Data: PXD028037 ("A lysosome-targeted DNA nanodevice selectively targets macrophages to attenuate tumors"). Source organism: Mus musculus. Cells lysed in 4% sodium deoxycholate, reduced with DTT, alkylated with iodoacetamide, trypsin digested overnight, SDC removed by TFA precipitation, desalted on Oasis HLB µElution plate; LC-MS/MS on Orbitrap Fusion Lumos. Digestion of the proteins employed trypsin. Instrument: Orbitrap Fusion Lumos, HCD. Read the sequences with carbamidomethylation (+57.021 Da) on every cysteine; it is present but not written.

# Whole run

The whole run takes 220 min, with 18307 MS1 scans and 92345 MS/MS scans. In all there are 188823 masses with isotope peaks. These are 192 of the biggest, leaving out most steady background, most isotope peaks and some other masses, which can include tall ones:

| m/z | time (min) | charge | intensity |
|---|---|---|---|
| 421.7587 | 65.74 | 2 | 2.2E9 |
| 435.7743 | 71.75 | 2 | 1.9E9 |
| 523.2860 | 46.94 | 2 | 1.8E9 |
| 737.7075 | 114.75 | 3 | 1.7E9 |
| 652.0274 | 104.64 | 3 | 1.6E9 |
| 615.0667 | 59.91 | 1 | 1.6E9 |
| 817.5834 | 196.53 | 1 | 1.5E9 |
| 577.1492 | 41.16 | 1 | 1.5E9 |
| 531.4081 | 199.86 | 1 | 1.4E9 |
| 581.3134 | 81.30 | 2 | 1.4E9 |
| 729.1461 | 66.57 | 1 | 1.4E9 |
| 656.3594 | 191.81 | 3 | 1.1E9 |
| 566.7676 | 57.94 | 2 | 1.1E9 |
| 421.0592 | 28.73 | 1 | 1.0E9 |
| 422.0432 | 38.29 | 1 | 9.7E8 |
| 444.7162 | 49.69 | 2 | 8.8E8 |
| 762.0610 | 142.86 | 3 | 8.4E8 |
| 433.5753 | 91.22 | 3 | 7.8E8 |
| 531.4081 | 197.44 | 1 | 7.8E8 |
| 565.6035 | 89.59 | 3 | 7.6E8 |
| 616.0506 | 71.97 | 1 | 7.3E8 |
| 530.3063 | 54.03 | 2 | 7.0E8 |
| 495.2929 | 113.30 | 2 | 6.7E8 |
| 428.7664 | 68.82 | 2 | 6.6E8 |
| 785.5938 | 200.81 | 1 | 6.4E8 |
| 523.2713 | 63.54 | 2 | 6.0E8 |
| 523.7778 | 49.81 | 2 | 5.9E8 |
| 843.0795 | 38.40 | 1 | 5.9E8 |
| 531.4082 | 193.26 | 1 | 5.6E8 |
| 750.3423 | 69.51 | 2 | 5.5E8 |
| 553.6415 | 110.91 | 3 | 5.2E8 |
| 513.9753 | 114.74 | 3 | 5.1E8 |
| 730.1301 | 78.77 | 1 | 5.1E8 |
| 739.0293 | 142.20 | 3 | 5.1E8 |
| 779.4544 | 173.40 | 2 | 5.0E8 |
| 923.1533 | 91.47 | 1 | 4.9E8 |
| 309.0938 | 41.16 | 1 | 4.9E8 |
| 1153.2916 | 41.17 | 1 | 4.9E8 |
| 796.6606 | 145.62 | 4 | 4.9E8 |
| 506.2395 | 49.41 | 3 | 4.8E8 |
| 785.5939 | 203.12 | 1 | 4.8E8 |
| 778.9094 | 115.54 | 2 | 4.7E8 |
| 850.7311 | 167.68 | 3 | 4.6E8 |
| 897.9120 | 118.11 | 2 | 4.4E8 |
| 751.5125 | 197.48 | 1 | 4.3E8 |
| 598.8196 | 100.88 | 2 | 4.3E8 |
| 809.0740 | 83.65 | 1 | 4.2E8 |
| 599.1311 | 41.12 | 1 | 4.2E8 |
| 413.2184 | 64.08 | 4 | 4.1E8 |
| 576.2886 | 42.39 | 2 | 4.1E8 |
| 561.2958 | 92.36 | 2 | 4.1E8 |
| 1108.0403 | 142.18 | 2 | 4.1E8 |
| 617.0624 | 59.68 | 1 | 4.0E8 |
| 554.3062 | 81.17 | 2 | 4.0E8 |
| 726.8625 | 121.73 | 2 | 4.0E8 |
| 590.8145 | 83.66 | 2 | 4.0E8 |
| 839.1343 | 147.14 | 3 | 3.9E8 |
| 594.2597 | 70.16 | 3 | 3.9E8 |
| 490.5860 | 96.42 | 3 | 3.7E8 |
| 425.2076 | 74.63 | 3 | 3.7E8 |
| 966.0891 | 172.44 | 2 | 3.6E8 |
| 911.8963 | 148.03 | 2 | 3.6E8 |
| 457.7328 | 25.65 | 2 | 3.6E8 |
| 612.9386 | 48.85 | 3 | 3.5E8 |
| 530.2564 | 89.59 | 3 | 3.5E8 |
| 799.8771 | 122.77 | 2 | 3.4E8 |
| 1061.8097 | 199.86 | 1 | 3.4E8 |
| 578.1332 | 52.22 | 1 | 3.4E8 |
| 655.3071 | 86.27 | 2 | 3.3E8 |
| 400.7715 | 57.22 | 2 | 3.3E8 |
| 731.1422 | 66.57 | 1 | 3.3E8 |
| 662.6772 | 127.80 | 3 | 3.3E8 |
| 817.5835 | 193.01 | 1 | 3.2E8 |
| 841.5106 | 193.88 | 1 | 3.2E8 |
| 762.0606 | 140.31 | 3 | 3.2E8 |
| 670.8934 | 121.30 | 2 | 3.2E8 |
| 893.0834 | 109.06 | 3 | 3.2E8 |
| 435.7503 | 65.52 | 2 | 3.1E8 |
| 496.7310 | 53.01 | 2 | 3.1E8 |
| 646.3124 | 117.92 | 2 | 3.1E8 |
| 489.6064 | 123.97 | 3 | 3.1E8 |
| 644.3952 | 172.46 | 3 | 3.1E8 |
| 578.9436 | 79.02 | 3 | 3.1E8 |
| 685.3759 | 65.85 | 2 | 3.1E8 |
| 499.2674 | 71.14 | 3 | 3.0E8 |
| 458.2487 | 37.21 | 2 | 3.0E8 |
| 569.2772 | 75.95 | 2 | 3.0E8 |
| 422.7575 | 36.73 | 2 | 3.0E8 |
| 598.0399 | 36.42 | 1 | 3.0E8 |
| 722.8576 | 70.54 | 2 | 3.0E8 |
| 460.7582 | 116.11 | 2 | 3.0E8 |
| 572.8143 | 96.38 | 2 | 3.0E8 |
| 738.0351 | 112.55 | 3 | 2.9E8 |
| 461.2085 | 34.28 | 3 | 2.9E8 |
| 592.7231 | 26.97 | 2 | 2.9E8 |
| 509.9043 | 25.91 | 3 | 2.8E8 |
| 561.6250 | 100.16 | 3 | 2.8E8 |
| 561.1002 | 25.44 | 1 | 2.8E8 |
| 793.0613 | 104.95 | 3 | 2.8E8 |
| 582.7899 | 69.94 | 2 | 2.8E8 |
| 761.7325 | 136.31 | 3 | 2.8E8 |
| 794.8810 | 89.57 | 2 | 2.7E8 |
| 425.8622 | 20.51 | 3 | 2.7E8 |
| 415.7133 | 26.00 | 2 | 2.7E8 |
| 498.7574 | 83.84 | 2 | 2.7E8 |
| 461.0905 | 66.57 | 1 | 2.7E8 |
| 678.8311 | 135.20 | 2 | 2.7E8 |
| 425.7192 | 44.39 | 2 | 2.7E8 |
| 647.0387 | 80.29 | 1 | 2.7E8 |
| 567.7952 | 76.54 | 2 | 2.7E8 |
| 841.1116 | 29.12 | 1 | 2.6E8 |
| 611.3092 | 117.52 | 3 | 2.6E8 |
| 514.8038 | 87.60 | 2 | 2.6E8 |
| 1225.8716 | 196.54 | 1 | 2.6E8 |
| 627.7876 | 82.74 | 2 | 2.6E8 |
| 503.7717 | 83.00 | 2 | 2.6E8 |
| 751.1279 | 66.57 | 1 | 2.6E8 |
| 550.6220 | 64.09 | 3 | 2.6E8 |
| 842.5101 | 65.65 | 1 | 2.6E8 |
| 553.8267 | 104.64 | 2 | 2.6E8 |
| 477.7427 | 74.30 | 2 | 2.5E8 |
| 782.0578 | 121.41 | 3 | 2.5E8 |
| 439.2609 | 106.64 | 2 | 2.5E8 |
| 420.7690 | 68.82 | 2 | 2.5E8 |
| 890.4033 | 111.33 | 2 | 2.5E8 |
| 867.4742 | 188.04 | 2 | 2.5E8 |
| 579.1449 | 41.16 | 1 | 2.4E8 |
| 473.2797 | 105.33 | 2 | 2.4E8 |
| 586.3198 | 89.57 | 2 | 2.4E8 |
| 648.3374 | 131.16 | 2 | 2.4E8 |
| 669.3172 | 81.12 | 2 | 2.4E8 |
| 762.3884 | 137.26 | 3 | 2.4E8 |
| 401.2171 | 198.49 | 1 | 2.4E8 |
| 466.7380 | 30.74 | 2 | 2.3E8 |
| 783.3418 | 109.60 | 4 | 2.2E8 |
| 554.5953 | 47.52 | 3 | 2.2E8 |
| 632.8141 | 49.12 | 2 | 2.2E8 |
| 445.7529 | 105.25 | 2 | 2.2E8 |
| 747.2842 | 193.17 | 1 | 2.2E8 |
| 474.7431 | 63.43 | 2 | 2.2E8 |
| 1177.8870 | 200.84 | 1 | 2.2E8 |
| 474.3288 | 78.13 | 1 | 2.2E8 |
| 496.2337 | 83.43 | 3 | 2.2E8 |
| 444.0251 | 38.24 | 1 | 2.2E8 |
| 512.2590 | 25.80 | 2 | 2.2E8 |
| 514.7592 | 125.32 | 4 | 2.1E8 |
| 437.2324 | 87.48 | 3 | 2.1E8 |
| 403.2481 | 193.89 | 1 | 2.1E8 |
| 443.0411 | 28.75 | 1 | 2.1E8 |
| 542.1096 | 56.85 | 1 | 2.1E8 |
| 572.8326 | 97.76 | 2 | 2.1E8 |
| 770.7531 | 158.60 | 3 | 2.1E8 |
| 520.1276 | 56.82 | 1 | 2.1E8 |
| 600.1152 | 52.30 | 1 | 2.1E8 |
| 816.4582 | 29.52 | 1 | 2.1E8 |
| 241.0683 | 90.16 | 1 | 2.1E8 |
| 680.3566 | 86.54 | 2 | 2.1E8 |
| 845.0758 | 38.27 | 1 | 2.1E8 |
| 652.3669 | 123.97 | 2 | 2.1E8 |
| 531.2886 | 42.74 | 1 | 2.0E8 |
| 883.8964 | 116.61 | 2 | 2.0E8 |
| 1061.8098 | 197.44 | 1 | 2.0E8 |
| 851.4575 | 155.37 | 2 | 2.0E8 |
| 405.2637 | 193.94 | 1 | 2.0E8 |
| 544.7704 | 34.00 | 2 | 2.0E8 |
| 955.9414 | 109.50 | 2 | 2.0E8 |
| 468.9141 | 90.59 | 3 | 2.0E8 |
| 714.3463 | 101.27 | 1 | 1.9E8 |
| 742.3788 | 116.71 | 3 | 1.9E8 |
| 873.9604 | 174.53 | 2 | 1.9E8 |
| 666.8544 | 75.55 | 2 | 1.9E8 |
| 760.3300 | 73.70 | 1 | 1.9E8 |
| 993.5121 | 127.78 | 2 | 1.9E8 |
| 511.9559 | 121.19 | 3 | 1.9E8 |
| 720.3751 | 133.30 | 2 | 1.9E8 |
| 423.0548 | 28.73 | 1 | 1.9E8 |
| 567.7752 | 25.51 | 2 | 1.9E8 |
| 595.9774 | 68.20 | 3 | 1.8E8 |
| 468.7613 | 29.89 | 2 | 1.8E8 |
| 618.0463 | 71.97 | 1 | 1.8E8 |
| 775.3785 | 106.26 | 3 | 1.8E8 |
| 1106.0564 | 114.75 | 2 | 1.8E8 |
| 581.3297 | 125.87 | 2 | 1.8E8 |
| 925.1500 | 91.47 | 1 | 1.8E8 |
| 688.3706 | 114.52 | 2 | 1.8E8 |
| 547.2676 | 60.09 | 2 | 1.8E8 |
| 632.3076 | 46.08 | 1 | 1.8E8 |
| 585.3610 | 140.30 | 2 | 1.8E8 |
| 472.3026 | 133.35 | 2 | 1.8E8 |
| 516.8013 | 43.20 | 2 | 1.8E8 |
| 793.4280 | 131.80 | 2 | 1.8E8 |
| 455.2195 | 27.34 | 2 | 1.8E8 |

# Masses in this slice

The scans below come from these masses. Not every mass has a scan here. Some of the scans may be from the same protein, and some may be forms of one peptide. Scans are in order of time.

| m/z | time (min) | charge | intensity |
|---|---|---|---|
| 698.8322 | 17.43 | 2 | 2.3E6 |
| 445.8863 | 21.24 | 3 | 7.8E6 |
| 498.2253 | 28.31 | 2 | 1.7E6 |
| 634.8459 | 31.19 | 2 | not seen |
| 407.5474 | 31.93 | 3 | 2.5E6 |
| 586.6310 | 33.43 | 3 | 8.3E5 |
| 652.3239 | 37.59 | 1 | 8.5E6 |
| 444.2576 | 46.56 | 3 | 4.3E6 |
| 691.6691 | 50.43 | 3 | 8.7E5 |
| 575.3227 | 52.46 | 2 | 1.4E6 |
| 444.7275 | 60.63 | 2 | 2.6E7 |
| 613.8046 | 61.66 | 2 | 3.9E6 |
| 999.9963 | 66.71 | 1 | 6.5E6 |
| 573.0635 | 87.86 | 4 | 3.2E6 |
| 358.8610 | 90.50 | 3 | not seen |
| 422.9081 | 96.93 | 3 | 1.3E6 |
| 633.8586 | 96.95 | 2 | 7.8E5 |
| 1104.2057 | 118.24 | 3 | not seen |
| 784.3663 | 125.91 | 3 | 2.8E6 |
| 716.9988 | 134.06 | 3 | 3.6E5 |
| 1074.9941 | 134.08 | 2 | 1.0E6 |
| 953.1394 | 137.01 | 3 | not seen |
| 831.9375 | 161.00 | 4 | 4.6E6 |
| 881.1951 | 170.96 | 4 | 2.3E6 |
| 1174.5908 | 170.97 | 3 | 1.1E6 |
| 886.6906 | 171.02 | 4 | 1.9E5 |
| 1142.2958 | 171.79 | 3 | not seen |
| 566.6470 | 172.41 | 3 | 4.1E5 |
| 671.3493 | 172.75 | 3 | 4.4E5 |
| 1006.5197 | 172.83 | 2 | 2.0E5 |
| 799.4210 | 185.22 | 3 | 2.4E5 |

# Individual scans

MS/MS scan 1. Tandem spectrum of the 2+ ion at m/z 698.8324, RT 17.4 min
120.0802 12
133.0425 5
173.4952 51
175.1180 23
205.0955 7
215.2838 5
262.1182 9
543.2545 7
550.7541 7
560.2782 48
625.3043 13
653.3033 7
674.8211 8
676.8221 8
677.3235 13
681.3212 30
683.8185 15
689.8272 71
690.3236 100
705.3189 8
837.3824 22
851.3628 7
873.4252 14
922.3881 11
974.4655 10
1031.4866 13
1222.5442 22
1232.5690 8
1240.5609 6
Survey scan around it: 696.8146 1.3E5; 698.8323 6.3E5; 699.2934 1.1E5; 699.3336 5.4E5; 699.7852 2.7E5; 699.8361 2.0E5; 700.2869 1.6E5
Match: no peptide assigned

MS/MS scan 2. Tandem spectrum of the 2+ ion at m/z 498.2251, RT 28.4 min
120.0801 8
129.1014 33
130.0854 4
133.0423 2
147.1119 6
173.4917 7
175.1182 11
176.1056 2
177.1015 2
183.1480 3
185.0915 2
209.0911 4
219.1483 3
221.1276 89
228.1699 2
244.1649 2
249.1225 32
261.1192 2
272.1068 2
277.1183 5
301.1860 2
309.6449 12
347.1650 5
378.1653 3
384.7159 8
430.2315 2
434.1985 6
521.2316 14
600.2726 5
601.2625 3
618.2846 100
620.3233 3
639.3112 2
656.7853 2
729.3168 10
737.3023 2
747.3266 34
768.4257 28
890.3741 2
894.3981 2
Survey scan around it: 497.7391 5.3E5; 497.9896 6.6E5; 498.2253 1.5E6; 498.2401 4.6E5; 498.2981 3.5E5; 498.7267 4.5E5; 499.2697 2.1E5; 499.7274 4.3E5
Match: TFEPSSGDR 99%
Assigned peaks: 120.08 (imm F), 175.12 (y(1)), 185.09 (internal PS), 209.09 (y(4)-17^2), 221.13 (a(2)), 249.12 (b(2)), 261.12 (y(5)^2), 277.12 (internal FE), 309.64 (y(6)^2), 347.17 (y(3)), 378.17 (b(3)), 434.20 (y(4)), 521.23 (y(5)), 600.27 (y(6)-18), 601.26 (y(6)-17), 618.28 (y(6)), 729.32 (y(7)-18), 747.33 (y(7)), 894.40 (y(8))

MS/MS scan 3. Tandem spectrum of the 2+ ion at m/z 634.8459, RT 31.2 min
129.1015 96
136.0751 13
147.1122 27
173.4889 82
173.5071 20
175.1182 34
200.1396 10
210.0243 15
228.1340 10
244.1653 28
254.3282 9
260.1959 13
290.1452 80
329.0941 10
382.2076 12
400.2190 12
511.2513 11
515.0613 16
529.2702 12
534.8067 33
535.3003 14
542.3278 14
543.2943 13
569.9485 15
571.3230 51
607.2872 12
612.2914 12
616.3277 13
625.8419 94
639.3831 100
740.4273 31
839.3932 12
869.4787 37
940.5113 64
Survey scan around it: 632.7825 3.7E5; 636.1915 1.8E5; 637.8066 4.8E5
Match: EAKAETPGPQIK 99%
Assigned peaks: 129.10 (y(1)-18), 147.11 (y(1)), 200.14 (internal AK), 260.20 (y(2)), 382.21 (b(4)-18), 400.22 (b(4)), 511.25 (b(5)-18), 529.27 (b(5)), 534.81 (y(10)^2), 542.33 (y(5)), 612.29 (b(6)-18), 625.84 (parent-18^2), 639.38 (y(6)), 740.43 (y(7)), 869.48 (y(8)), 940.51 (y(9))

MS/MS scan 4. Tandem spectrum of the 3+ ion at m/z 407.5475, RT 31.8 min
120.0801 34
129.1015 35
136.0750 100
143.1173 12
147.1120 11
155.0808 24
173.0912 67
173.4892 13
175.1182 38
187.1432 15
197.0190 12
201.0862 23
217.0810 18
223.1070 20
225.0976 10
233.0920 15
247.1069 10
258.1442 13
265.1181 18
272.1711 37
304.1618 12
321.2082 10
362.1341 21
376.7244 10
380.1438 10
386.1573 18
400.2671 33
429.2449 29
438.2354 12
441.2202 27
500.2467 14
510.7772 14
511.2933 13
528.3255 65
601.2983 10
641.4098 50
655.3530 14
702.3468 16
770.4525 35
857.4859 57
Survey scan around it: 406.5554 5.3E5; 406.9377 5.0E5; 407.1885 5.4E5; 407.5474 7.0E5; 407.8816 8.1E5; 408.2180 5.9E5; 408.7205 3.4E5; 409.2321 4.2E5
Match: AEYSEIQKPR 99%
Assigned peaks: 136.08 (imm Y), 173.09 (a(2)), 175.12 (y(1)), 201.09 (b(2)), 217.08 (internal SE), 272.17 (y(2)), 321.21 (y(5)^2), 362.13 (internal EYS-18), 376.72 (y(6)-18^2), 380.14 (internal EYS), 400.27 (y(3)), 429.24 (y(7)^2), 510.78 (y(8)^2), 511.29 (y(4)-17), 528.33 (y(4)), 641.41 (y(5)), 770.45 (y(6)), 857.49 (y(7))

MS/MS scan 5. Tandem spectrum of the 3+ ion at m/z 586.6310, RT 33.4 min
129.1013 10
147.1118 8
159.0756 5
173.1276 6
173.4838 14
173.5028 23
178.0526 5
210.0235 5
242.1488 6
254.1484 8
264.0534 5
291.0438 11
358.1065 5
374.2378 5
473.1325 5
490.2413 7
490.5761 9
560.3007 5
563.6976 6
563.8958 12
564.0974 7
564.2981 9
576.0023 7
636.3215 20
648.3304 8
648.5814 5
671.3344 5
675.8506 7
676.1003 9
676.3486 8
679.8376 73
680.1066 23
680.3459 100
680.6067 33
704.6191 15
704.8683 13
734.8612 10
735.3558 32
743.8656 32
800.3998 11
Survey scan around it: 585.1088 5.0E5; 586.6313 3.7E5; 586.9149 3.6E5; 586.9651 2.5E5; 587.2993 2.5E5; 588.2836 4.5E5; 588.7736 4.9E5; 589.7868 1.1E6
Match: ASLQSGSRPGQEGEGGLK 90%
Assigned peaks: 129.10 (y(1)-18), 147.11 (y(1)), 159.08 (b(2)), 254.15 (b(3)-18), 374.24 (y(4)), 560.30 (y(6)), 564.30 (y(11)^2), 636.32 (y(13)^2), 671.33 (y(7)-18), 679.84 (y(14)^2), 734.86 (y(15)-18^2), 735.36 (y(15)-17^2), 743.87 (y(15)^2), 800.40 (y(16)^2)

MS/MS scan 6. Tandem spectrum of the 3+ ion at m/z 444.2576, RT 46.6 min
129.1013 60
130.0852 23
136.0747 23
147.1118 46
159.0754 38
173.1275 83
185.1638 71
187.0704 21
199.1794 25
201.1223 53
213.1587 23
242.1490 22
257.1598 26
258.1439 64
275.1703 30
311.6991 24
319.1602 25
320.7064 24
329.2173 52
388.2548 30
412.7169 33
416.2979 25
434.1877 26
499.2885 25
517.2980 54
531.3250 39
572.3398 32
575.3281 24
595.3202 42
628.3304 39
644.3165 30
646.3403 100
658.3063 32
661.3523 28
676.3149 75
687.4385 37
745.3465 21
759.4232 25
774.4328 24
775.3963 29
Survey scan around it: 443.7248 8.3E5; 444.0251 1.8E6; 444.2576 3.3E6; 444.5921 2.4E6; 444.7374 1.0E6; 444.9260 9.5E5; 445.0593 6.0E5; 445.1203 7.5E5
Match: KKDLSLEEIQK 99%
Assigned peaks: 129.10 (b(2)^2), 130.09 (y(1)-17), 147.11 (y(1)), 257.16 (y(2)-18), 258.14 (y(2)-17), 275.17 (y(2)), 388.25 (y(3)), 499.29 (y(4)-18), 517.30 (y(4)), 572.34 (b(5)), 628.33 (y(5)-18), 646.34 (y(5)), 759.42 (y(6))

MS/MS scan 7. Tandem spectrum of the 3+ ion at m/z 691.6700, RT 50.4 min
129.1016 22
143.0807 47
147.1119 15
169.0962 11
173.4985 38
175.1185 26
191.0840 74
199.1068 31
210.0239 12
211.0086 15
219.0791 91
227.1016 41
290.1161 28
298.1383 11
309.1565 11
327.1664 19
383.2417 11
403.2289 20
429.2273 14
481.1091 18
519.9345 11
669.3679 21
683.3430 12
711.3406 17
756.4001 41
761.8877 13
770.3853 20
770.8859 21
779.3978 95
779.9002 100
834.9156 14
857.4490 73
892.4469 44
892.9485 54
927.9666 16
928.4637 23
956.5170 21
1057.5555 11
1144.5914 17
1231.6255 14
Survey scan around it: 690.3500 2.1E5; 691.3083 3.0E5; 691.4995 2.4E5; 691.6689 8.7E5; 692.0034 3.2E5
Match: SMAPEPTQSSTVTSSAQHVK 99%
Assigned peaks: 129.10 (y(1)-18), 147.11 (y(1)), 169.10 (internal AP), 191.08 (a(2)), 199.11 (internal PT), 219.08 (b(2)), 227.10 (internal PE), 290.12 (b(3)), 298.14 (internal APE), 309.16 (internal PTQ-18), 327.17 (internal PTQ), 383.24 (y(3)), 429.23 (y(8)^2), 669.37 (y(6)), 756.40 (y(7)), 770.39 (y(15)-18^2), 770.89 (y(15)-17^2), 779.40 (y(15)^2), 779.90 (y(15)^2 isotope), 834.92 (y(16)-18^2), 857.45 (y(8)), 892.45 (y(17)^2), 892.95 (y(17)^2 isotope), 927.97 (y(18)^2), 928.46 (y(18)^2 isotope), 956.52 (y(9)), 1057.56 (y(10)), 1144.59 (y(11)), 1231.63 (y(12))

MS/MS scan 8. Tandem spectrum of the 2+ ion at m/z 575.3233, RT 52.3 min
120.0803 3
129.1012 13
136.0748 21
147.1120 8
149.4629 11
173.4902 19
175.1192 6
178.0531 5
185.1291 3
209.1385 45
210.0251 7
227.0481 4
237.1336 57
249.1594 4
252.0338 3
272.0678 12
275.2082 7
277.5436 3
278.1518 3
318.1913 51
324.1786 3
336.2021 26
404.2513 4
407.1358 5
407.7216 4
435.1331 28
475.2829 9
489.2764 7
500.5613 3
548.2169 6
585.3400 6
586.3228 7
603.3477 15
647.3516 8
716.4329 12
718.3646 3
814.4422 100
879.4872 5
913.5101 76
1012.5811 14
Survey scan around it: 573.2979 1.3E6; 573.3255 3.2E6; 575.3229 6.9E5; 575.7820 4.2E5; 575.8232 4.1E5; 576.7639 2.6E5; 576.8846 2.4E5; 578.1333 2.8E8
Match: HVVPVESGLGR 99%
Assigned peaks: 175.12 (y(1)), 209.14 (a(2)), 237.13 (b(2)), 318.19 (b(3)-18), 336.20 (b(3)), 407.72 (y(8)^2), 489.28 (y(5)), 814.44 (y(8)), 913.51 (y(9)), 1012.58 (y(10))

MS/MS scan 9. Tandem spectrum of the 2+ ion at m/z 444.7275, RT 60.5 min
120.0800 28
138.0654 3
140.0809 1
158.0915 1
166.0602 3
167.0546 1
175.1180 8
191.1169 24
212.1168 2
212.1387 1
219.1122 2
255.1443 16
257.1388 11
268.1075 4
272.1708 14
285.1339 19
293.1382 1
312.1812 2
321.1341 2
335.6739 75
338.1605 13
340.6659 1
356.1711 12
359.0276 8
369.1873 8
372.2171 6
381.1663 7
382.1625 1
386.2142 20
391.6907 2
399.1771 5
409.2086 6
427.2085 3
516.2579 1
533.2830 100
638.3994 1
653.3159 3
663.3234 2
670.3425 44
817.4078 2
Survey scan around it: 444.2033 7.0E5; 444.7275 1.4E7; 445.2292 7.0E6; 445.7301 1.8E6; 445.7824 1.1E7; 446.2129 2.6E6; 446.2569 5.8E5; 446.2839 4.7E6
Match: TRGACAPR 90%
Assigned peaks: 158.09 (y(1)-17), 175.12 (y(1)), 255.14 (y(2)-17), 272.17 (y(2)), 369.19 (b(4)-17), 386.21 (b(4))

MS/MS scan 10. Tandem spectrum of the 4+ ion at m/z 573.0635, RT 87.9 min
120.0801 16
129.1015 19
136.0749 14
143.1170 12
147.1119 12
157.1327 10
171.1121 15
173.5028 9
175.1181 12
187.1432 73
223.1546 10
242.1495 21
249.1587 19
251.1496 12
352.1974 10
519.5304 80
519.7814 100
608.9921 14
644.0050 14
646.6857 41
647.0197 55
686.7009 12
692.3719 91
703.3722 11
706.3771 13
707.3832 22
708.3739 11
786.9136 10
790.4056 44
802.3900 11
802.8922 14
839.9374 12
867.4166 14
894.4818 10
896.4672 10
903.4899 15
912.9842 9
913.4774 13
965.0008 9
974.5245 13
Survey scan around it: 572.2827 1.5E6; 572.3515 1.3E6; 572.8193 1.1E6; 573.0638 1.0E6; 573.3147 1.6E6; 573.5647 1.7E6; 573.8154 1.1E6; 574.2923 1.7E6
Match: TIHLSSIRPPRLEGDNIQDK 60%; alternatively another sequence or form 40%
Assigned peaks: 129.10 (y(1)-18), 147.11 (y(1)), 187.14 (a(2)), 352.20 (b(3)), 519.53 (y(18)^4), 519.78 (y(18)^4 isotope), 608.99 (y(16)^3), 646.69 (y(17)^3), 647.02 (y(17)^3 isotope), 692.37 (y(18)^3), 912.98 (y(16)^2)

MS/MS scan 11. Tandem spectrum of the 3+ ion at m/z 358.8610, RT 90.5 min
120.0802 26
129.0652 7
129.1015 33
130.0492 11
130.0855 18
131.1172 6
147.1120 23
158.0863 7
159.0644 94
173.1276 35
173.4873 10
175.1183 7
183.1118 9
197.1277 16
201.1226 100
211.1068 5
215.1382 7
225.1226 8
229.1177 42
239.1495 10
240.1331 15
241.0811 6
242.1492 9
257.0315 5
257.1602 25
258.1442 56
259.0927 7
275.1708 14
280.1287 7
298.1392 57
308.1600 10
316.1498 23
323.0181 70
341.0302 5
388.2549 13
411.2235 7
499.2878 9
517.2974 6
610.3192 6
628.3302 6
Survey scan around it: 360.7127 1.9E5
Against scan 6, this peptide measures about 256.19 Da lighter. The peaks in common include scan 6's y(1), y(2), y(3) and y(4). Shifted by that mass: scan 6's b(5) to 316.15 (b(3) here).
Match: DLSLEEIQK 99%
Assigned peaks: 129.10 (y(1)-18), 130.09 (y(1)-17), 147.11 (y(1)), 201.12 (a(2)), 211.11 (b(2)-18), 229.12 (b(2)), 241.08 (internal EE-18), 242.15 (internal IQ), 257.16 (y(2)-18), 258.14 (y(2)-17), 259.09 (internal EE), 275.17 (y(2)), 298.14 (b(3)-18), 316.15 (b(3)), 388.25 (y(3)), 411.22 (b(4)-18), 499.29 (y(4)-18), 517.30 (y(4)), 628.33 (y(5)-18)

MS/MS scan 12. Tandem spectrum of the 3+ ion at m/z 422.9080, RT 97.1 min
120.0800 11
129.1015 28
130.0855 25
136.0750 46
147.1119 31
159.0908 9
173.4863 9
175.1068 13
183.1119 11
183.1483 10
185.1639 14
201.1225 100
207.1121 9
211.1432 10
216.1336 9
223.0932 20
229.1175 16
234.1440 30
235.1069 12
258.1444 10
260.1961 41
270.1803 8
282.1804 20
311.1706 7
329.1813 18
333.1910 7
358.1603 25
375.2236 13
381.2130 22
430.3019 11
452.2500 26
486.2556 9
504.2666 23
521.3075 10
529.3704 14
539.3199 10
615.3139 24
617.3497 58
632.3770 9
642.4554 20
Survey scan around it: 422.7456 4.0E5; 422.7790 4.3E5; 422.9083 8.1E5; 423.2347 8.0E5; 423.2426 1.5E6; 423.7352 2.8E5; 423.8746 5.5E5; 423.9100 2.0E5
Match: EKPLALYAFSK 99%
Assigned peaks: 120.08 (imm F), 129.10 (y(1)-18), 130.09 (y(1)-17), 136.08 (imm Y), 147.11 (y(1)), 216.13 (y(2)-18), 234.14 (y(2)), 258.14 (b(2)), 282.18 (internal PLA), 381.21 (y(3)), 452.25 (y(4)), 521.31 (b(5)-18), 539.32 (b(5)), 615.31 (y(5))

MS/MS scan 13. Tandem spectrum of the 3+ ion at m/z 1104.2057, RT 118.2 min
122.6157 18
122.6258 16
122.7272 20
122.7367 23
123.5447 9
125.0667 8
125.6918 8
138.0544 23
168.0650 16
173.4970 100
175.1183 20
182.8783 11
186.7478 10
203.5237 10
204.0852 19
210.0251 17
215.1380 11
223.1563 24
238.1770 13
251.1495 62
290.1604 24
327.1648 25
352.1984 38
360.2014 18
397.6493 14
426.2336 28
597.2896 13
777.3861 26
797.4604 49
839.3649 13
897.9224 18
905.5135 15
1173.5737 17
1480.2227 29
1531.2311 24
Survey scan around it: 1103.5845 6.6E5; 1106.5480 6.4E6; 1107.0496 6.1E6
Match: HLTPITLELGGKNPCYVDDNCDPQIVANR selected as M+1 60%; alternatively another sequence or form 40%
Assigned peaks: 175.12 (y(1)), 223.16 (a(2)), 251.15 (b(2)), 352.20 (b(3)), 360.20 (y(3)), 797.46 (y(7)), 905.51 (b(8))

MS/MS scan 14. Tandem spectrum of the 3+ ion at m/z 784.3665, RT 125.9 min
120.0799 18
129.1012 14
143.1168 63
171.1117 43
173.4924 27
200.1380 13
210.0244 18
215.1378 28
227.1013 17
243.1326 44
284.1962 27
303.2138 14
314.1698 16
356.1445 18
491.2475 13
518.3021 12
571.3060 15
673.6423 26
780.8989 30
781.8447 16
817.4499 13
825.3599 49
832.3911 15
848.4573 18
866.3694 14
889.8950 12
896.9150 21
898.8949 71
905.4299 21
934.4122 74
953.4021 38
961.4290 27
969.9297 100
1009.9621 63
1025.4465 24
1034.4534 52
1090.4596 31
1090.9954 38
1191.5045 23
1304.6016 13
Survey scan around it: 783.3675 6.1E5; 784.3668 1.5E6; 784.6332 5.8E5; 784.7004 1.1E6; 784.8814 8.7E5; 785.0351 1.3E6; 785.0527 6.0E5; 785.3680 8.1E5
Match: GILEAAFSEELTHSTNCTQDK 99%
Assigned peaks: 120.08 (imm F), 129.10 (y(1)-18), 143.12 (a(2)), 171.11 (b(2)), 215.14 (internal LT), 243.13 (internal LE), 284.20 (b(3)), 314.17 (internal LEA), 491.25 (y(4)), 781.84 (y(13)^2), 825.36 (y(14)^2), 866.37 (y(7)), 889.90 (y(15)-18^2), 898.89 (y(15)^2), 934.41 (y(16)^2), 953.40 (y(8)), 969.93 (y(17)^2), 1025.45 (y(18)-18^2), 1034.45 (y(18)^2), 1090.46 (y(9)), 1091.00 (y(19)^2), 1191.50 (y(10)), 1304.60 (y(11))

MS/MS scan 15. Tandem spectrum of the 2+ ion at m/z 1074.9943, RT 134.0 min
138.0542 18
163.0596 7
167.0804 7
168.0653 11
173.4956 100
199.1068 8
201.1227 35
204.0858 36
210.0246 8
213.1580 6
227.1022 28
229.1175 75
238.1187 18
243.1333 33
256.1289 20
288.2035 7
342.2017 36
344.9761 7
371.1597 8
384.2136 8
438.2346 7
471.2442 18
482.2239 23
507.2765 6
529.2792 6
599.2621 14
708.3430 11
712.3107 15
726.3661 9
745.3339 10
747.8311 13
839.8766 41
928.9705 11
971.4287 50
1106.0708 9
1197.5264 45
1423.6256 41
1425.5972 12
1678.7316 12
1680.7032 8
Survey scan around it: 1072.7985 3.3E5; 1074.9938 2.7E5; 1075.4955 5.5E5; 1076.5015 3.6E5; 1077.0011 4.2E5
Match: DILEPSAPEPEPECFGSFK 99%
Assigned peaks: 199.11 (internal EP-28), 201.12 (a(2)), 227.10 (internal EP), 229.12 (b(2)), 238.12 (internal PSA-18), 243.13 (internal LE), 256.13 (internal PSA), 342.20 (b(3)), 438.23 (y(4)), 471.24 (b(4)), 482.22 (internal PSAPE), 599.26 (y(10)^2), 712.31 (y(12)^2), 726.37 (b(7)), 745.33 (y(6)), 747.83 (y(13)^2), 839.88 (y(15)^2), 971.43 (y(8)), 1197.53 (y(10)), 1423.63 (y(12)), 1678.73 (y(15))

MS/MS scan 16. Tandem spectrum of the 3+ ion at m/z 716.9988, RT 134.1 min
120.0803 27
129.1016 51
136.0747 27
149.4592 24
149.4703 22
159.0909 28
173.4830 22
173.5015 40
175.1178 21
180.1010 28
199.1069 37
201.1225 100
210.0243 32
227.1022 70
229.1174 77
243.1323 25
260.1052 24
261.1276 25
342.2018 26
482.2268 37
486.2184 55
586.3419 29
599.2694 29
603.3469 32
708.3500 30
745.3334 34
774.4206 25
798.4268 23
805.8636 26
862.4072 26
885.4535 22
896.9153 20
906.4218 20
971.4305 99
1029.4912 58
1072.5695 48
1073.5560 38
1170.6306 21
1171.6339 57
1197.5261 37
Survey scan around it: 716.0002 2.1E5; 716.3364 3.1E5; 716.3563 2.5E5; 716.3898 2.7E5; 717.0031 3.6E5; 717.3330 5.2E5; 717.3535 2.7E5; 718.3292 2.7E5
The same neutral mass as scan 15, in a different charge state and at about the same time. Shared peaks include scan 15's b(2), b(3), y(6), y(8), y(10) and y(10)^2.
Match: DILEPSAPEPEPECFGSFK 90%
Assigned peaks: 120.08 (imm F), 129.10 (y(1)-18), 201.12 (a(2)), 229.12 (b(2)), 342.20 (b(3)), 482.23 (internal PSAPE), 486.22 (y(8)^2), 599.27 (y(10)^2), 708.35 (b(7)-18), 745.33 (y(6)), 971.43 (y(8)), 1197.53 (y(10))

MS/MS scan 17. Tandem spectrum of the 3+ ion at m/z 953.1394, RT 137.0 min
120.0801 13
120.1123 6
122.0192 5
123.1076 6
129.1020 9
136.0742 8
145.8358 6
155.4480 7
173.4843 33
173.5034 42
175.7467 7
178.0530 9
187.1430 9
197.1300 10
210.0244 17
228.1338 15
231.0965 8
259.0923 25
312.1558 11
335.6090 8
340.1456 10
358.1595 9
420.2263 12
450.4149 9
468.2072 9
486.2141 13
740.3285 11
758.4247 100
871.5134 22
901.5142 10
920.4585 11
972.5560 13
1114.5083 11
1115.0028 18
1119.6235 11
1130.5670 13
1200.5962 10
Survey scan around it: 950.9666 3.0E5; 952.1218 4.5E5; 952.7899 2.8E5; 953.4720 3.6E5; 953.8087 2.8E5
Match: EEVQITEVHSQEGSGQFTLPGALCLK 90%
Assigned peaks: 120.08 (imm F), 129.10 (y(1)-18), 228.13 (internal VQ), 231.10 (a(2)), 259.09 (b(2)), 340.15 (b(3)-18), 358.16 (b(3)), 420.23 (y(3)), 468.21 (b(4)-18), 486.21 (b(4)), 758.42 (y(7)), 871.51 (y(8)), 972.56 (y(9)), 1119.62 (y(10))

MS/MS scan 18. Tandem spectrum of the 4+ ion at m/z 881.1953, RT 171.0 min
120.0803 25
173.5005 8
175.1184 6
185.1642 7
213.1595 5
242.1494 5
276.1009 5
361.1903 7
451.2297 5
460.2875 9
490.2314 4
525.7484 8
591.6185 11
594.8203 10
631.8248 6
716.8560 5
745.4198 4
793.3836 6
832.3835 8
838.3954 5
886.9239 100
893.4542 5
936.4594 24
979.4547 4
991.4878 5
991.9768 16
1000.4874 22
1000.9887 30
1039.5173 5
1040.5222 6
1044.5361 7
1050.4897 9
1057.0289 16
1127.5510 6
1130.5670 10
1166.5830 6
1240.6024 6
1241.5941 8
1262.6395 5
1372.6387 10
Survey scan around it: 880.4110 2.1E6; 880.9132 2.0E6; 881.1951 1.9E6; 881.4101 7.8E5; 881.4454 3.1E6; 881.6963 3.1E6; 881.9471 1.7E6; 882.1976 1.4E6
Match: VLPAQATEYAFAFIQVPQDEDARTDAVDSVVR 90%
Assigned peaks: 120.08 (imm F), 175.12 (y(1)), 185.16 (a(2)), 213.16 (b(2)), 242.15 (internal IQ), 460.29 (y(4)), 591.62 (y(16)^3), 594.82 (y(11)^2), 716.86 (y(13)^2), 745.42 (y(7)), 838.40 (y(15)^2), 886.92 (y(16)^2), 936.46 (y(17)^2), 991.49 (y(18)-18^2), 991.98 (y(18)-17^2), 1000.49 (y(18)^2), 1000.99 (y(18)^2 isotope), 1044.54 (b(10)), 1057.03 (y(19)^2), 1130.57 (y(20)^2), 1262.64 (b(12))

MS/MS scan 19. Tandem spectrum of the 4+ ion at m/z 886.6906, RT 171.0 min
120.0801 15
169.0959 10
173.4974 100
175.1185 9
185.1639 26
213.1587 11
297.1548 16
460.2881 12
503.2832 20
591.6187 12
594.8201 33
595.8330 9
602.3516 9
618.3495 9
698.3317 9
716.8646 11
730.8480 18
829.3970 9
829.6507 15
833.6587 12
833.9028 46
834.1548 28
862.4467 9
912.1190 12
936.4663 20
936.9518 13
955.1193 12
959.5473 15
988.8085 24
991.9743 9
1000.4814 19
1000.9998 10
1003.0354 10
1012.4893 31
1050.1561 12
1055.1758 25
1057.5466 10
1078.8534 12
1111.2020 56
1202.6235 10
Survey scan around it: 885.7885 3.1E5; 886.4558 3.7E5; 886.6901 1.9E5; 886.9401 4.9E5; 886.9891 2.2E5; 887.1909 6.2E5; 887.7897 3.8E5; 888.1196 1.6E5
Match: VLPAQATEYAFAFIQVPQDEDARTDAVDSVVR with a sodium ion in place of a proton (+21.982 Da) (unlocalised) 40%; alternatively another sequence or form 60%
Assigned peaks: 120.08 (imm F), 169.10 (internal PA), 175.12 (y(1)), 185.16 (a(2)), 213.16 (b(2)), 297.15 (internal PAQ), 460.29 (y(4)), 591.62 (y(16)^3), 594.82 (y(11)^2), 716.86 (y(13)^2), 829.40 (y(15)-18^2), 833.66 (y(30)^4), 936.47 (y(17)^2), 955.12 (y(25)^3), 988.81 (y(26)^3), 991.97 (y(18)-17^2), 1000.48 (y(18)^2), 1012.49 (y(27)^3), 1055.18 (y(28)^3), 1078.85 (y(29)^3), 1111.20 (y(30)^3)

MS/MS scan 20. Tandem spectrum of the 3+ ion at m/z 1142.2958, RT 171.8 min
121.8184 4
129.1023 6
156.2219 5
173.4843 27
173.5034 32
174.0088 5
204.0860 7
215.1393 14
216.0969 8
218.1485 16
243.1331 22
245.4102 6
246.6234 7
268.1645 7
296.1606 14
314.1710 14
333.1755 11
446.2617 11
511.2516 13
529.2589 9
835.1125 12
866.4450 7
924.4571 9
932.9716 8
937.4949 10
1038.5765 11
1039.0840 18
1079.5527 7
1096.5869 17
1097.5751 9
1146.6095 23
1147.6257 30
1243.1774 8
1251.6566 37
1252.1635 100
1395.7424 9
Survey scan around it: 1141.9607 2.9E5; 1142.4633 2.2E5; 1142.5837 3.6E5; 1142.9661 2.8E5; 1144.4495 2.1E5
Match: not identified

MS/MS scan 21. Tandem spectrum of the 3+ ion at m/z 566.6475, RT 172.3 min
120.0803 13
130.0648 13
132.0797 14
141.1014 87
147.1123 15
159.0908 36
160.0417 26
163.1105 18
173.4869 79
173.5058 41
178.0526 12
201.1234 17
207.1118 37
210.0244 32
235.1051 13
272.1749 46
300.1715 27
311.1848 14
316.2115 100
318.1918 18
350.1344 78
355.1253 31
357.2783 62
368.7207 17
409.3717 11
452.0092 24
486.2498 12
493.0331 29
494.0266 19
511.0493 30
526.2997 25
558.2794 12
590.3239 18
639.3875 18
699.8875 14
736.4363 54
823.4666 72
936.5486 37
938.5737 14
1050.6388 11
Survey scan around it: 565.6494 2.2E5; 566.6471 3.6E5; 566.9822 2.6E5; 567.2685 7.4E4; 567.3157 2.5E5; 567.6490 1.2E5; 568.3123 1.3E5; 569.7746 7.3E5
Match: IWSFDLLSPLHELK 99%
Assigned peaks: 120.08 (imm F), 147.11 (y(1)), 159.09 (imm W), 272.17 (a(2)), 300.17 (b(2)), 311.18 (y(5)-18^2), 350.13 (internal SFD), 368.72 (y(6)^2), 526.30 (y(4)), 639.39 (y(5)), 699.89 (y(12)^2), 736.44 (y(6)), 823.47 (y(7)), 936.55 (y(8))

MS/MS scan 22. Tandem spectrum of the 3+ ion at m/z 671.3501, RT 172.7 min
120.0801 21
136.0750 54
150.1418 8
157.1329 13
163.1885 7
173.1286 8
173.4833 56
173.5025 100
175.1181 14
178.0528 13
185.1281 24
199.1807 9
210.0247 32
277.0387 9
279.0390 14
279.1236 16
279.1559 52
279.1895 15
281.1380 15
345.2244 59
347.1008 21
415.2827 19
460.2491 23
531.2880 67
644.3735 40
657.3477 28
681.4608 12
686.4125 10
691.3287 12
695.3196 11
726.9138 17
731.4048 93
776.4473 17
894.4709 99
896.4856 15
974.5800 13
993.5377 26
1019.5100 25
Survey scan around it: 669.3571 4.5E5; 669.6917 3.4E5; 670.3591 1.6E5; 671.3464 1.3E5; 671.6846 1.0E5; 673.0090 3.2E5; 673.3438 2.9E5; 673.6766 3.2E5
Match: IALTEEFSQVYSLADGIR 99%
Assigned peaks: 120.08 (imm F), 136.08 (imm Y), 157.13 (a(2)), 175.12 (y(1)), 185.13 (b(2)), 345.22 (y(3)), 460.25 (y(4)), 531.29 (y(5)), 644.37 (y(6)), 657.35 (b(6)), 731.40 (y(7)), 894.47 (y(8)), 993.54 (y(9)), 1019.51 (b(9))

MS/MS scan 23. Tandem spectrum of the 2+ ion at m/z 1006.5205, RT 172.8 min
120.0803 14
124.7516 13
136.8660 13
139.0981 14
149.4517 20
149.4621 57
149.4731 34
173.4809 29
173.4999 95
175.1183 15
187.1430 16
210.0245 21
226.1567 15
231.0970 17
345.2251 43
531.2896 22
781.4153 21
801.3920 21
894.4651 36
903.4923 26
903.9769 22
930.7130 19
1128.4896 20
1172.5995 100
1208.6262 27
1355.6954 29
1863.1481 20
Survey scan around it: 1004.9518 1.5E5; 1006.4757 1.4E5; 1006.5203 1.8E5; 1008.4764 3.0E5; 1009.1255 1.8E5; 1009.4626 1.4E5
Same neutral mass as scan 22, at another charge and at about the same time. The peaks in common include scan 22's y(1), y(3), y(5) and y(8).
Match: IALTEEFSQVYSLADGIR 90%
Assigned peaks: 120.08 (imm F), 175.12 (y(1)), 345.23 (y(3)), 531.29 (y(5)), 894.47 (y(8)), 1208.63 (y(11)), 1355.70 (y(12))

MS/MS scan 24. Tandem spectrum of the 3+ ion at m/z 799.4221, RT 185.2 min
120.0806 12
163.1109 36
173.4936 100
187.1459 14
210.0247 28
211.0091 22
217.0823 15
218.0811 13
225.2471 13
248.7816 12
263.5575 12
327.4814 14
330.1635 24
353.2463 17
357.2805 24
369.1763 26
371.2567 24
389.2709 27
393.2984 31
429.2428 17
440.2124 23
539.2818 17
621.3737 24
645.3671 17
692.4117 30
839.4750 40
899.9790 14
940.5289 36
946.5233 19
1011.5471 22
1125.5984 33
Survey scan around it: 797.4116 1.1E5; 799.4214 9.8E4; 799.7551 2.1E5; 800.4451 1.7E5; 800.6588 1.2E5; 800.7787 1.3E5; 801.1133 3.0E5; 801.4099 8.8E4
Match: TDIVAGSTIDQAVNATFAALVYR 90%
Assigned peaks: 120.08 (imm F), 217.08 (b(2)), 330.16 (b(3)), 429.24 (b(4)), 539.28 (b(6)-18), 621.37 (y(5)), 692.41 (y(6)), 839.48 (y(7)), 940.53 (y(8)), 1011.55 (y(9)), 1125.60 (y(10))

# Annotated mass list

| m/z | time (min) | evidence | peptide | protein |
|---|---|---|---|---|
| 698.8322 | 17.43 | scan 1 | unassigned | - |
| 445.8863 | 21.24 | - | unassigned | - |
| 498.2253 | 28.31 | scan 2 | TFEPSSGDR | Gsdmd |
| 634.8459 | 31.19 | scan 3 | EAKAETPGPQIK | Nudc |
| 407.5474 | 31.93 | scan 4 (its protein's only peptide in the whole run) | AEYSEIQKPR | Cd300a (rests on one peptide) |
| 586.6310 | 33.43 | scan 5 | ASLQSGSRPGQEGEGGLK | Hexim1 |
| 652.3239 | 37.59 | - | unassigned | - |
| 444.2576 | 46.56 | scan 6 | KKDLSLEEIQK | Stmn1 (or a close relative) |
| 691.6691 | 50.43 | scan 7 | SMAPEPTQSSTVTSSAQHVK | Bltp3b |
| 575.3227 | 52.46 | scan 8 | HVVPVESGLGR | Apaf1 |
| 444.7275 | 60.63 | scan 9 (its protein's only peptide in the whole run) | TRGACAPR | Uncharacterized protein (Q8CDX3) (rests on one peptide) |
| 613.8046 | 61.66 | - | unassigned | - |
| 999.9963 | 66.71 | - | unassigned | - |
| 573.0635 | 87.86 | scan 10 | TIHLSSIRPPRLEGDNIQDK (uncertain) | Snd1, if the peptide is right |
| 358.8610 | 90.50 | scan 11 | DLSLEEIQK | Stmn1 (or a close relative) |
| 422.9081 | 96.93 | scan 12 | EKPLALYAFSK | Aldh3b1 |
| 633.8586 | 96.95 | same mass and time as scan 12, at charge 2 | EKPLALYAFSK | Aldh3b1 |
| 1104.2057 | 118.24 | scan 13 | HLTPITLELGGKNPCYVDDNCDPQIVANR selected as M+1 (uncertain) | Aldh3b1, if the peptide is right |
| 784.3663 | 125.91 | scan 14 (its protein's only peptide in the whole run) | GILEAAFSEELTHSTNCTQDK | C3ar1 (rests on one peptide) |
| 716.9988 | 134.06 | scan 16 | DILEPSAPEPEPECFGSFK | Gsdmd |
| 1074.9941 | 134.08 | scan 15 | DILEPSAPEPEPECFGSFK | Gsdmd |
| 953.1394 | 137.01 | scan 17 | EEVQITEVHSQEGSGQFTLPGALCLK | Gsdmd |
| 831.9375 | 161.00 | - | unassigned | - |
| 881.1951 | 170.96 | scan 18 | VLPAQATEYAFAFIQVPQDEDARTDAVDSVVR | Snd1 |
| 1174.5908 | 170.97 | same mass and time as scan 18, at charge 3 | VLPAQATEYAFAFIQVPQDEDARTDAVDSVVR | Snd1 |
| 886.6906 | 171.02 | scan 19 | VLPAQATEYAFAFIQVPQDEDARTDAVDSVVR and a sodium ion in place of a proton (+21.982 Da), position not fixed by the fragments (only a guess) | Snd1, if the peptide is right |
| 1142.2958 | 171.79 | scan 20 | unassigned | - |
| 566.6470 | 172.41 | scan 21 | IWSFDLLSPLHELK | Apaf1 |
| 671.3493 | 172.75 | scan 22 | IALTEEFSQVYSLADGIR | Zzef1 |
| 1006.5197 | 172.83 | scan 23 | IALTEEFSQVYSLADGIR | Zzef1 |
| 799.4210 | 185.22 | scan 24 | TDIVAGSTIDQAVNATFAALVYR | Zzef1 |

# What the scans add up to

- Scans 2, 15, 16 and 17: 3 peptides of Gasdermin-D (Gsdmd, Q9D8T2). These scans cover residues 64-82, 169-194 and 240-248 of its 487 residues.
- Scans 6 and 11: 2 peptides of Stathmin (Stmn1, P54227). These scans cover residues 42-52 of its 149 residues. Each could also come from a close relative.
- Scans 8 and 21: 2 peptides of Apoptotic protease-activating factor 1 (Apaf1, O88879). These scans cover residues 278-288 and 1111-1124 of its 1249 residues.
- Scans 22, 23 and 24: 2 peptides of Zinc finger ZZ-type and EF-hand domain-containing protein 1 (Zzef1, Q5SSH7). These scans cover residues 1325-1347 and 1365-1382 of its 2924 residues.